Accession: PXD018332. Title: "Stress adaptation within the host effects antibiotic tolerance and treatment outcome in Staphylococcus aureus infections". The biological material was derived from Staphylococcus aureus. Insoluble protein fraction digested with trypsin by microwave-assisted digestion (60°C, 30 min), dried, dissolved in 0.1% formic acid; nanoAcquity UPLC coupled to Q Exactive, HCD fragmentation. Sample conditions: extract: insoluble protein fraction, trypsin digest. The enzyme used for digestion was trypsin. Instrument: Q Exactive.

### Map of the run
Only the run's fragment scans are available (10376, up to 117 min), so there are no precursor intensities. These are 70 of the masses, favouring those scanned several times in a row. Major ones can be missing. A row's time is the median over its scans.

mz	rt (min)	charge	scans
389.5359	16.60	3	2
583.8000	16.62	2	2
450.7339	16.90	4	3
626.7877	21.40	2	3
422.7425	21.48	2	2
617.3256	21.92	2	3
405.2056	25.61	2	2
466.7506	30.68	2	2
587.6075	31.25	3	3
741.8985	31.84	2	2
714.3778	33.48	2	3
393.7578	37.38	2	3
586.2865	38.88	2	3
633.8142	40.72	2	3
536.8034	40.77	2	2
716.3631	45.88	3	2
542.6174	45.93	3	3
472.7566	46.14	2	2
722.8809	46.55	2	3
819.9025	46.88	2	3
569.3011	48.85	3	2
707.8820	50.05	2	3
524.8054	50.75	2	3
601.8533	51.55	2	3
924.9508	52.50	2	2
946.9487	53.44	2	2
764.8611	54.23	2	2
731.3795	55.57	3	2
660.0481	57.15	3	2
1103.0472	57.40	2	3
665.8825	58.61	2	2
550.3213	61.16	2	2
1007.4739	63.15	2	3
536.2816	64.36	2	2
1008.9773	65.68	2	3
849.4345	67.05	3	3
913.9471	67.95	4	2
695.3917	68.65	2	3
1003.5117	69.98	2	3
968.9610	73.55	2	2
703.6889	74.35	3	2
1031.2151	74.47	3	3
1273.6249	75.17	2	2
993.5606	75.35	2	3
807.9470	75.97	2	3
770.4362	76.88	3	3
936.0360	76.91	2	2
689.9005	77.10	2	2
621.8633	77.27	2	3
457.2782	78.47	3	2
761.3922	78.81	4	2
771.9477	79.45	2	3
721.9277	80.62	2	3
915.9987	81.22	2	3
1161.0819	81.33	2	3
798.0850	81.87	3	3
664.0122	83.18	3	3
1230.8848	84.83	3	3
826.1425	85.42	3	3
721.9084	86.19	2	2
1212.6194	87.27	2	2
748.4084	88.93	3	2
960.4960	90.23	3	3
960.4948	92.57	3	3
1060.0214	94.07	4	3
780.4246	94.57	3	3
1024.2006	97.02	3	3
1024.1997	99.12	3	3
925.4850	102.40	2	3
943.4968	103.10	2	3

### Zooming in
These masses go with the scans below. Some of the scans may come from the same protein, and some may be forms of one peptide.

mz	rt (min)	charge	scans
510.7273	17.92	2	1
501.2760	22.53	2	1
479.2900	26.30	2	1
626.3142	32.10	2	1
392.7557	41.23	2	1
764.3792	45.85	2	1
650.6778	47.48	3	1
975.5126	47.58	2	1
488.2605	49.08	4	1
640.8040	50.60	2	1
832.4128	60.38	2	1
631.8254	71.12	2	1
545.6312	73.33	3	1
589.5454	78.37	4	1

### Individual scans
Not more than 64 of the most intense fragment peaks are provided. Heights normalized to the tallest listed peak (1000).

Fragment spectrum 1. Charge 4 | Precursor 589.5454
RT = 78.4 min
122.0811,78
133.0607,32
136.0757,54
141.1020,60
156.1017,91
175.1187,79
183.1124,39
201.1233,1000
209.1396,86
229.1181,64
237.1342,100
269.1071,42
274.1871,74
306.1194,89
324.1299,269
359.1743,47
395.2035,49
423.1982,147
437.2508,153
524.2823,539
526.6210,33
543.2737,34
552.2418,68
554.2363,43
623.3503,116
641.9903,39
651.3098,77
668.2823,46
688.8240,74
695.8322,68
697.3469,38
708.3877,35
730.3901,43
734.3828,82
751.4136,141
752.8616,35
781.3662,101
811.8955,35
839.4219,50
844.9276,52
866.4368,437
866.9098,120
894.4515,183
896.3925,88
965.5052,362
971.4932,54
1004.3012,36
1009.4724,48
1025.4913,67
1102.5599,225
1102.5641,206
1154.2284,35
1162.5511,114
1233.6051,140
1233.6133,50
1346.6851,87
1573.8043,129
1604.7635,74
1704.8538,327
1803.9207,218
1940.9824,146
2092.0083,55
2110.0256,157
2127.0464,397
Top hit: DIGEHVMNLLMHVDQVSYVR, probability 99%
From: Transcriptional repressor NrdR (nrdR, P67315)
Peak annotations: 175.12 y1, 274.19 y2, 437.25 y3, 524.28 y4, 623.35 y5, 751.41 y6, 866.44 y7, 965.51 y8, 1102.56 y9, 1233.61 y10, 1346.69 y11, 730.39 y12^2, 1573.80 y13, 1704.85 y14, 1803.92 y15, 1940.98 y16, 2127.05 y18, 229.12 b2, 552.24 b5, 651.31 b6, 896.39 b8, 1009.47 b9, 695.83 b12^2, 1604.76 b14, 866.91 b15^2, 734.38 y6-17, 543.27 y9-17^2, 2110.03 y18-17, 201.12 a2, 209.14 internal HV-28, 237.13 internal HV, 269.11 internal MH, 306.12 internal GEH-18, 324.13 internal GEH, 359.17 internal MNL, 423.20 internal GEHV, 136.08 imm(Y)

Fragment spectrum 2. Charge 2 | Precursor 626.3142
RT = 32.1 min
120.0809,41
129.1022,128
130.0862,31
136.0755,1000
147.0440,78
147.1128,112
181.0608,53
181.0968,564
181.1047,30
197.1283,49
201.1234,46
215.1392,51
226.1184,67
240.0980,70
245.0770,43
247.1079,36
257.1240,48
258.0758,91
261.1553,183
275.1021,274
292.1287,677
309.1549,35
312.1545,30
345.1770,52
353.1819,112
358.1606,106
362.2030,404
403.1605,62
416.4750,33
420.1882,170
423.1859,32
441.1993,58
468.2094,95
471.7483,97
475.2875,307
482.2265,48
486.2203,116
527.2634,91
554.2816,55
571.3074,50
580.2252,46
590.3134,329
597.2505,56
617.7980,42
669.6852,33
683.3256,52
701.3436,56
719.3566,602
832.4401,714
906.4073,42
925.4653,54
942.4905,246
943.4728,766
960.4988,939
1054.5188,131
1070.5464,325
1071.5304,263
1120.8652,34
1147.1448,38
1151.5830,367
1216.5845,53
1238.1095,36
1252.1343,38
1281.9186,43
Top hit: YQQLEDITNK, probability 99%
From: Transcriptional repressor NrdR (nrdR, P67315)
Peak annotations: 147.11 y1, 261.16 y2, 362.20 y3, 475.29 y4, 590.31 y5, 719.36 y6, 832.44 y7, 960.50 y8, 292.13 b2, 420.19 b3, 129.10 y1-18, 130.09 y1-17, 345.18 y3-17, 701.34 y6-18, 942.49 y8-18, 943.47 y8-17, 471.75 y8-18^2, 1070.55 y9-18, 1071.53 y9-17, 275.10 b2-17, 403.16 b3-17, 617.80 precursor-17^2, 197.13 internal IT-18, 215.14 internal IT, 245.08 internal ED, 257.12 internal QQ, 358.16 internal LED, 486.22 internal QLED, 136.08 imm(Y)

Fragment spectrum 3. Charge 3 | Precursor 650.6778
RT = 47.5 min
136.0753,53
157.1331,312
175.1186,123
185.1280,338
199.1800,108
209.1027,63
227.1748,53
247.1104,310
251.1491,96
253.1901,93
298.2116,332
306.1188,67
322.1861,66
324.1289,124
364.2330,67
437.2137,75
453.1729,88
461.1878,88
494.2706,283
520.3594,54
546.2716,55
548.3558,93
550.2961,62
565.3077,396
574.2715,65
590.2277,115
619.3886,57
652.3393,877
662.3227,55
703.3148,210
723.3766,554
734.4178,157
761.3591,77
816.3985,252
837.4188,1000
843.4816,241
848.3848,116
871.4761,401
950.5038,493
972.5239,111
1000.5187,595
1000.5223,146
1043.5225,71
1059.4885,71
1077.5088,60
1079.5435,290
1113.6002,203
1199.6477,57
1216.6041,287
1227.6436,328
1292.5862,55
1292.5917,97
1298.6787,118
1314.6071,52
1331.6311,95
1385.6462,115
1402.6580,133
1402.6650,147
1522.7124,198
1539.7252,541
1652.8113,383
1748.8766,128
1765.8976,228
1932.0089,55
Top hit: ALILHADHELNASAFTAR, probability 99%
From: Citrate synthase (citZ, A0A380E2L7)
Peak annotations: 175.12 y1, 494.27 y4, 565.31 y5, 652.34 y6, 723.38 y7, 837.42 y8, 950.50 y9, 1079.54 y10, 1216.60 y11, 1331.63 y12, 1402.67 y13, 1539.73 y14, 1652.81 y15, 1765.90 y16, 185.13 b2, 298.21 b3, 548.36 b5, 619.39 b6, 734.42 b7, 871.48 b8, 1000.52 b9, 1113.60 b10, 1227.64 b11, 1298.68 b12, 1314.61 y12-17, 1385.65 y13-17, 1522.71 y14-17, 761.36 y14-18^2, 1748.88 y16-17, 157.13 a2, 520.36 a5, 843.48 a8, 972.52 a9, 1199.65 a11, 199.18 internal LI-28, 209.10 internal HA, 227.17 internal LI, 251.15 internal LH, 322.19 internal LHA, 324.13 internal HAD, 364.23 internal ILH, 437.21 internal LHAD, 453.17 internal ADHE, 461.19 internal HADH

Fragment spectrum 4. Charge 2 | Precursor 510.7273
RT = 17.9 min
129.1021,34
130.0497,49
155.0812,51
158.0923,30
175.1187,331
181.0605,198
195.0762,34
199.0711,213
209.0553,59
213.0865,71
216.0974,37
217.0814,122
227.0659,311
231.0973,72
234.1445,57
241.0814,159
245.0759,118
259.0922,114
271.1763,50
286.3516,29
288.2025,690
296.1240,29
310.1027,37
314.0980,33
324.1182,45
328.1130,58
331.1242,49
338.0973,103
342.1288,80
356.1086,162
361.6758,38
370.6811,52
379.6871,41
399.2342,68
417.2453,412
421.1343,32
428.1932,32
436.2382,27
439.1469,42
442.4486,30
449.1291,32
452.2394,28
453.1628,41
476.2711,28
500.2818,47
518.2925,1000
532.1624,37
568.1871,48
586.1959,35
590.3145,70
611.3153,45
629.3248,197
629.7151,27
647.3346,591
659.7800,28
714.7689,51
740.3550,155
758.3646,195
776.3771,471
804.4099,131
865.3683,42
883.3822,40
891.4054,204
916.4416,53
Top hit: EDEETEIR, probability 99%
From: PTS system glucoside-specific EIICBA component (glcB, Q99R97)
Peak annotations: 175.12 y1, 288.20 y2, 417.25 y3, 518.29 y4, 647.33 y5, 776.38 y6, 891.41 y7, 245.08 b2, 158.09 y1-17, 271.18 y2-17, 399.23 y3-18, 500.28 y4-18, 629.32 y5-18, 758.36 y6-18, 379.69 y6-18^2, 227.07 b2-18, 356.11 b3-18, 586.20 b5-18, 217.08 a2, 213.09 internal ET-18, 231.10 internal ET, 241.08 internal EE-18, 259.09 internal EE
Likely also present: SQDVNELSK, 2+, precursor 510.25. Ions: 216.10 b2, 234.14 y2, 331.12 b3, 476.27 y4, 590.31 y5, 804.41 y7

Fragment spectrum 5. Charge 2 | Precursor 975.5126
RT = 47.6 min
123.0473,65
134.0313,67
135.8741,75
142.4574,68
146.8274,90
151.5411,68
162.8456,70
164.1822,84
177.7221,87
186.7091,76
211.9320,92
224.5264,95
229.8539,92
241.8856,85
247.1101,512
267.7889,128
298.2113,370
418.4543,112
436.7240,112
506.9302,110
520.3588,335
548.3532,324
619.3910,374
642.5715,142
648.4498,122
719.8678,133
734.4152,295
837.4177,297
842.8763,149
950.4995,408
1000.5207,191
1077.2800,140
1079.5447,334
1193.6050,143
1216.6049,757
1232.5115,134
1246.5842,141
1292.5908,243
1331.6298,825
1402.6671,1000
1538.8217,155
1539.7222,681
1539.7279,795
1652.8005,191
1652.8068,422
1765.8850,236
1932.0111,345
Same neutral mass as scan 3, in a different charge state and at about the same time. Shared peaks include that scan's y9, y10, y11, y12, y13, y14, y15 and y16.
Top hit: ALILHADHELNASAFTAR, probability 99%
From: Citrate synthase (citZ, A0A380E2L7)
Peak annotations: 837.42 y8, 950.50 y9, 1079.54 y10, 1216.60 y11, 1331.63 y12, 1402.67 y13, 1539.73 y14, 1652.81 y15, 1765.89 y16, 298.21 b3, 548.35 b5, 619.39 b6, 734.42 b7, 1000.52 b9, 719.87 b14-18^2, 520.36 a5

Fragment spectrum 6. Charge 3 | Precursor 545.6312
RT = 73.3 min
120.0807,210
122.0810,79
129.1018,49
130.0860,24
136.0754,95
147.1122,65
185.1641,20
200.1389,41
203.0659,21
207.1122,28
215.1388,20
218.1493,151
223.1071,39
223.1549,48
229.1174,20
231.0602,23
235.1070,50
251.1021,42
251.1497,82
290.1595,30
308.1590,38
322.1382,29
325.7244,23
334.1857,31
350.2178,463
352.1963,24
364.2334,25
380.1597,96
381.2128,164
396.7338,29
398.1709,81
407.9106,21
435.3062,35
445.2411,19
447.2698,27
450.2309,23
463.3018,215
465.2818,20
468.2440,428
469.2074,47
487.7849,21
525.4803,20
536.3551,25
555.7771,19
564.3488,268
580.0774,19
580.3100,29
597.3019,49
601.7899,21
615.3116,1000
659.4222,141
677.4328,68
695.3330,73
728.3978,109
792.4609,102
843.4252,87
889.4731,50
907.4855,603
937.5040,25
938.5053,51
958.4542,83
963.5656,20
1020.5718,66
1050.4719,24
Top hit: VLHITIDDIFSYAK, probability 99%
From: PTS system glucoside-specific EIICBA component (glcB, Q99R97)
Peak annotations: 147.11 y1, 218.15 y2, 381.21 y3, 468.24 y4, 615.31 y5, 308.16 y5^2, 728.40 y6, 843.43 y7, 958.45 y8, 350.22 b3, 463.30 b4, 564.35 b5, 677.43 b6, 792.46 b7, 396.73 b7^2, 907.49 b8, 1020.57 b9, 129.10 y1-18, 130.09 y1-17, 200.14 y2-18, 450.23 y4-18, 597.30 y5-18, 659.42 b6-18, 889.47 b8-18, 445.24 b8-18^2, 185.16 a2, 435.31 a4, 536.36 a5, 203.07 internal DD-28, 207.11 internal FS-28, 215.14 internal IT, 223.11 internal SY-28, 223.15 internal LH-28, 229.12 internal ID, 231.06 internal DD, 235.11 internal FS, 251.10 internal SY, 251.15 internal LH, 322.14 internal SYA, 334.19 internal HIT-18, 352.20 internal HIT, 364.23 internal LHI, 380.16 internal FSY-18, 398.17 internal FSY, 465.28 internal LHIT, 469.21 internal FSYA, 120.08 imm(F), 136.08 imm(Y)

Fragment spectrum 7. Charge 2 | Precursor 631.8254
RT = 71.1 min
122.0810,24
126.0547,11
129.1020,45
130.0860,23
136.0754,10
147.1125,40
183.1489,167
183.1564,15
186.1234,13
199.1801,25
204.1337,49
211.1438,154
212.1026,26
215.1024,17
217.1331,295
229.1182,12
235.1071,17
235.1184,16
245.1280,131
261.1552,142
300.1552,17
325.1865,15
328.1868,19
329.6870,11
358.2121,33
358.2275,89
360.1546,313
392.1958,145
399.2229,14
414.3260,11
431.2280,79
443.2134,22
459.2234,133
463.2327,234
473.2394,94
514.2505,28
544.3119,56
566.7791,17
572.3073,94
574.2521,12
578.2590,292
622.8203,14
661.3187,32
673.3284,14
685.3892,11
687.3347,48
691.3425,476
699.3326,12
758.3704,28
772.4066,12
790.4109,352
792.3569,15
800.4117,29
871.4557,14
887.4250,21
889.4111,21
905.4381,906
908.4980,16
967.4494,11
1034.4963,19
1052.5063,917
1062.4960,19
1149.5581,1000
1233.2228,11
Top hit: LPFDVLDAMGGK, probability 99%
From: PTS system glucoside-specific EIICBA component (glcB, Q99R97)
Peak annotations: 147.11 y1, 204.13 y2, 261.16 y3, 392.20 y4, 463.23 y5, 578.26 y6, 691.34 y7, 790.41 y8, 905.44 y9, 1052.51 y10, 1149.56 y11, 211.14 b2, 358.21 b3, 473.24 b4, 572.31 b5, 685.39 b6, 800.41 b7, 871.46 b8, 129.10 y1-18, 130.09 y1-17, 186.12 y2-18, 673.33 y7-18, 772.41 y8-18, 887.43 y9-18, 1034.50 y10-18, 183.15 a2, 544.31 a5, 622.82 precursor-18^2, 215.10 internal DV, 217.13 internal PF-28, 229.12 internal LD, 245.13 internal PF, 300.16 internal LDA, 328.19 internal DVL, 360.15 internal PFD, 399.22 internal VLDA, 443.21 internal DVLD, 459.22 internal PFDV, 687.33 internal PFDVLD

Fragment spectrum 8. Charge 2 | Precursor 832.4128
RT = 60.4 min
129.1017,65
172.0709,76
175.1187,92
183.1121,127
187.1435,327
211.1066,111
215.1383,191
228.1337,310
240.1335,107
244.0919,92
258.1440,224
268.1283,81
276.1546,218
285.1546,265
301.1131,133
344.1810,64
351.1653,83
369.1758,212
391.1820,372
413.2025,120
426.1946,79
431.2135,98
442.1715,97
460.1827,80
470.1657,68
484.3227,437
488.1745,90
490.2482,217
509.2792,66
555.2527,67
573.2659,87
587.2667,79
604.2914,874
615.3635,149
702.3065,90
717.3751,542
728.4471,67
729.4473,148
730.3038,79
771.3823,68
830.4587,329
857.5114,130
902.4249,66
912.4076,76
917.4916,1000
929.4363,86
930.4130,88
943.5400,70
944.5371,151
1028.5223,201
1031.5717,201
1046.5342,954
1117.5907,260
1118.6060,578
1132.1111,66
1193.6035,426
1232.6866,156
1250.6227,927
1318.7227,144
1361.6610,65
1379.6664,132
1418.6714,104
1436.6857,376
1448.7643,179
Top hit: LNGEGFESLINVDEK, probability 99%
From: PTS system glucoside-specific EIICBA component (glcB, Q99R97)
Peak annotations: 276.15 y2, 391.18 y3, 490.25 y4, 604.29 y5, 717.38 y6, 830.46 y7, 917.49 y8, 1046.53 y9, 1193.60 y10, 1250.62 y11, 1379.67 y12, 1436.69 y13, 228.13 b2, 285.15 b3, 129.10 y1-18, 258.14 y2-18, 587.27 y5-17, 1028.52 y9-18, 1361.66 y12-18, 1418.67 y13-18, 211.11 b2-17, 268.13 b3-17, 730.30 b7-17, 929.44 b9-18, 930.41 b9-17, 172.07 internal NG, 244.09 internal GEG, 301.11 internal NGE

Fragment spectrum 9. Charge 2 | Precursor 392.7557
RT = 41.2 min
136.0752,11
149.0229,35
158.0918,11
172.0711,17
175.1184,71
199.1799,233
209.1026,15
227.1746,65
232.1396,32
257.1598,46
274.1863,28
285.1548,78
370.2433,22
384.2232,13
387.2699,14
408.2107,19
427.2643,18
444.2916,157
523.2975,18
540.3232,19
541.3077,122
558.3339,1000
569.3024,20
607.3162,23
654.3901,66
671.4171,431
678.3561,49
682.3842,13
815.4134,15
Top hit: ILNGLVR, probability 99%
From: Transcriptional repressor NrdR (nrdR, P67315)
Peak annotations: 175.12 y1, 274.19 y2, 387.27 y3, 444.29 y4, 558.33 y5, 671.42 y6, 227.17 b2, 158.09 y1-17, 257.16 y2-17, 370.24 y3-17, 427.26 y4-17, 541.31 y5-17, 654.39 y6-17, 199.18 a2, 172.07 internal NG, 285.15 internal LNG, 384.22 internal NGLV

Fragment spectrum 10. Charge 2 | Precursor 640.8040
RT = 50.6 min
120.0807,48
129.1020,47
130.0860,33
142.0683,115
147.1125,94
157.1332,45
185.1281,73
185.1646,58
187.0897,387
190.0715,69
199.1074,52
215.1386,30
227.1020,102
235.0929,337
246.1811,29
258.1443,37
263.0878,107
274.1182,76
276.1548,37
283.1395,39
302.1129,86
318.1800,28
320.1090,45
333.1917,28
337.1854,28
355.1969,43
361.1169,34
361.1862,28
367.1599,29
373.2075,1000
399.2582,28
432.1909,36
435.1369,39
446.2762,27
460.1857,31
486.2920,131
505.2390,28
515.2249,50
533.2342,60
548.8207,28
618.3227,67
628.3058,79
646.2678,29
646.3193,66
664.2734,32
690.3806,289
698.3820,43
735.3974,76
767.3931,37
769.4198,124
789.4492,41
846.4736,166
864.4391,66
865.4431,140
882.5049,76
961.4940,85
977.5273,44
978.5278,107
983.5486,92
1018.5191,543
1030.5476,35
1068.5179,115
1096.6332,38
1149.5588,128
Top hit: MMGDGVGFIPEK, probability 99%
From: a variant or close relative of PTS system glucoside-specific EIICBA component (glcB, Q99R97)
Peak annotations: 147.11 y1, 276.15 y2, 373.21 y3, 486.29 y4, 690.38 y6, 789.45 y7, 846.47 y8, 961.49 y9, 1018.52 y10, 1149.56 y11, 263.09 b2, 320.11 b3, 435.14 b4, 129.10 y1-18, 130.09 y1-17, 258.14 y2-18, 355.20 y3-18, 235.09 a2, 199.11 internal PE-28, 227.10 internal PE, 318.18 internal GFI, 361.12 internal MGDG, 361.19 internal GVGF, 120.08 imm(F)

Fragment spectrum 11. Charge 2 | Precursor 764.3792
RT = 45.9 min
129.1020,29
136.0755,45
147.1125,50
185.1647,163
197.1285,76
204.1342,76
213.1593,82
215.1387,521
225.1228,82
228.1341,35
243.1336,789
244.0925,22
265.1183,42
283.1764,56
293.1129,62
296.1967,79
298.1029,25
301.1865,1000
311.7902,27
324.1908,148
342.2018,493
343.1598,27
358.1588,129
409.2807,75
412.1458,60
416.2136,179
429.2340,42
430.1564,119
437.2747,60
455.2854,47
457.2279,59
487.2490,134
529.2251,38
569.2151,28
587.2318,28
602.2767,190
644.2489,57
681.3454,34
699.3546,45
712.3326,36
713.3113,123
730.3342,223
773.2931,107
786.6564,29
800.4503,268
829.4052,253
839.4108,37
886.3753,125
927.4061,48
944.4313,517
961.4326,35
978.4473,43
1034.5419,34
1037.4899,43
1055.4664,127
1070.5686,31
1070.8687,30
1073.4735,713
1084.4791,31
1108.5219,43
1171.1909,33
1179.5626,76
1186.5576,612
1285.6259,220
Top hit: ELVIEDVQDADPGK, probability 99%
From: PTS system glucoside-specific EIICBA component (glcB, Q99R97)
Peak annotations: 147.11 y1, 204.13 y2, 301.19 y3, 416.21 y4, 487.25 y5, 602.28 y6, 730.33 y7, 829.41 y8, 944.43 y9, 1073.47 y10, 1186.56 y11, 1285.63 y12, 243.13 b2, 342.20 b3, 455.29 b4, 699.35 b6, 129.10 y1-18, 283.18 y3-18, 713.31 y7-17, 927.41 y9-17, 1055.47 y10-18, 225.12 b2-18, 324.19 b3-18, 437.27 b4-18, 681.35 b6-18, 215.14 a2, 185.16 internal LV-28, 213.16 internal LV, 228.13 internal VQ, 244.09 internal QD, 343.16 internal DVQ, 358.16 internal IED, 430.16 internal QDAD, 457.23 internal VIED

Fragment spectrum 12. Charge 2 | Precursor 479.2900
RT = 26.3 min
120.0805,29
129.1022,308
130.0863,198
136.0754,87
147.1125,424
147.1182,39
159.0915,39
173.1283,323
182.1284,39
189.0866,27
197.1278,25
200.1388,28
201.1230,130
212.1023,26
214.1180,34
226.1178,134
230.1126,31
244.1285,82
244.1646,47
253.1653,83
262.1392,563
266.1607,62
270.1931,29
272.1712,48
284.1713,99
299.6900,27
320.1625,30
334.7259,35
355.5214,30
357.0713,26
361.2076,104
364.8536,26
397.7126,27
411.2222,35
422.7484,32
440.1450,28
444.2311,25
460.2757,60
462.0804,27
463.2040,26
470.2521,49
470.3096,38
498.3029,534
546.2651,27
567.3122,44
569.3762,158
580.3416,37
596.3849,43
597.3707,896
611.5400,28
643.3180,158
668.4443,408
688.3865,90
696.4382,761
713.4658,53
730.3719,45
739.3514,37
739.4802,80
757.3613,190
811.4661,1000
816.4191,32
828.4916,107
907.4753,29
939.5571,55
Top hit: LRVEVVDK, probability 99%
From: PTS system glucoside-specific EIICBA component (glcB, Q99R97)
Peak annotations: 147.11 y1, 262.14 y2, 361.21 y3, 460.28 y4, 688.39 y6, 422.75 y7^2, 270.19 b2, 498.30 b4, 597.37 b5, 696.44 b6, 811.47 b7, 129.10 y1-18, 130.09 y1-17, 244.13 y2-18, 253.17 b2-17, 580.34 b5-17, 470.31 a4, 569.38 a5, 668.44 a6

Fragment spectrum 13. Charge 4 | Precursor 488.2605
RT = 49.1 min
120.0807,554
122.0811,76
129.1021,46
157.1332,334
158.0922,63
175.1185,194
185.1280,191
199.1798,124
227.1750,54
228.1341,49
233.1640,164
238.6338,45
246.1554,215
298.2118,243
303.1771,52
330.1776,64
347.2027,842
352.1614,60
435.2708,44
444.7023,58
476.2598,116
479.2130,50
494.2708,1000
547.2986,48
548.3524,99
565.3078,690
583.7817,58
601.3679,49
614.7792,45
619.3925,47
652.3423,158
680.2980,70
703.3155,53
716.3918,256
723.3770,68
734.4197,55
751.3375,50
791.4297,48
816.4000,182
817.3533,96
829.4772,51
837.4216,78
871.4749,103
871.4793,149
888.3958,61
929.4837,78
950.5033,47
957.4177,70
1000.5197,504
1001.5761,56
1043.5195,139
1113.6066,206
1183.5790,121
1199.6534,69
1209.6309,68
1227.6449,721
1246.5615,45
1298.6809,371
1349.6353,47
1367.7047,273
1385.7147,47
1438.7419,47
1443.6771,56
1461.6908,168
The same neutral mass as scan 3, in a different charge state, but 2 min later. Shared peaks include that scan's b12, y1, y4, y5, y6, y7, y8 and y9.
Top hit: ALILHADHELNASAFTAR, probability 99%
From: Citrate synthase (citZ, A0A380E2L7)
Peak annotations: 175.12 y1, 246.16 y2, 347.20 y3, 494.27 y4, 565.31 y5, 652.34 y6, 723.38 y7, 837.42 y8, 950.50 y9, 185.13 b2, 298.21 b3, 548.35 b5, 619.39 b6, 734.42 b7, 871.48 b8, 1000.52 b9, 1113.61 b10, 1227.64 b11, 1298.68 b12, 1385.71 b13, 158.09 y1-17, 330.18 y3-17, 476.26 y4-18, 238.63 y4-18^2, 547.30 y5-18, 1209.63 b11-18, 1367.70 b13-18, 1438.74 b14-18, 157.13 a2, 1199.65 a11, 199.18 internal LI-28, 227.18 internal LI, 228.13 internal LN, 435.27 internal ILHA, 120.08 imm(F)

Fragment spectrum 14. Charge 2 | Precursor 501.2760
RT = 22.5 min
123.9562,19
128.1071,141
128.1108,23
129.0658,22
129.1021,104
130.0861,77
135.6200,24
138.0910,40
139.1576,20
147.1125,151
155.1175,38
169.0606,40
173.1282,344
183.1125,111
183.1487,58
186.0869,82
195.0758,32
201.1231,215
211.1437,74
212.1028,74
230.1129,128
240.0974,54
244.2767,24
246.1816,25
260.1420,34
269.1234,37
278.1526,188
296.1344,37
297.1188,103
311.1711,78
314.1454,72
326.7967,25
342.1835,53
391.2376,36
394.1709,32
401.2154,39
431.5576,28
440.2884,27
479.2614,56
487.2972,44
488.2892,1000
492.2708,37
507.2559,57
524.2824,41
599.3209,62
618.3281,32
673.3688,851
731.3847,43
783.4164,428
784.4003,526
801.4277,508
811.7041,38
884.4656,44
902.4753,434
Top hit: VTQGQPLMK, probability 99%
From: a variant or close relative of PTS system glucoside-specific EIICBA component (glcB, Q99R97)
Peak annotations: 147.11 y1, 278.15 y2, 391.24 y3, 488.29 y4, 673.37 y6, 801.43 y7, 401.22 y7^2, 902.48 y8, 201.12 b2, 129.10 y1-18, 130.09 y1-17, 260.14 y2-18, 599.32 y5-17, 784.40 y7-17, 884.47 y8-18, 183.11 b2-18, 311.17 b3-18, 173.13 a2, 492.27 precursor-18^2, 183.15 internal PL-28, 186.09 internal QG, 211.14 internal PL, 212.10 internal TQ-18, 230.11 internal TQ, 314.15 internal QGQ, 342.18 internal PLM

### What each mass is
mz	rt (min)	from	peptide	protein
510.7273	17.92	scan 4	EDEETEIR	glcB
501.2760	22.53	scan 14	VTQGQPLMK	a variant or close relative of glcB
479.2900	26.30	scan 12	LRVEVVDK	glcB
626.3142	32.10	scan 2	YQQLEDITNK	nrdR
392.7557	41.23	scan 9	ILNGLVR	nrdR
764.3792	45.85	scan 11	ELVIEDVQDADPGK	glcB
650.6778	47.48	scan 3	ALILHADHELNASAFTAR	citZ
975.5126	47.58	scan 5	ALILHADHELNASAFTAR	citZ
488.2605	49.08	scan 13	ALILHADHELNASAFTAR	citZ
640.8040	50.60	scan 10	MMGDGVGFIPEK	a variant or close relative of glcB
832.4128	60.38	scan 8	LNGEGFESLINVDEK	glcB
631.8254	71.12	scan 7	LPFDVLDAMGGK	glcB
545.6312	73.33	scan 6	VLHITIDDIFSYAK	glcB
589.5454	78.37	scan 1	DIGEHVMNLLMHVDQVSYVR	nrdR

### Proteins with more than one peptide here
- Scans 1, 2 and 9: 3 peptides of Transcriptional repressor NrdR (nrdR, P67315). These scans cover residues 66-72, 81-90 and 107-126 of its 156 residues.
- Scans 4, 6, 7, 8, 10, 11, 12 and 14: 8 peptides of PTS system glucoside-specific EIICBA component (glcB, Q99R97) or of its close relatives.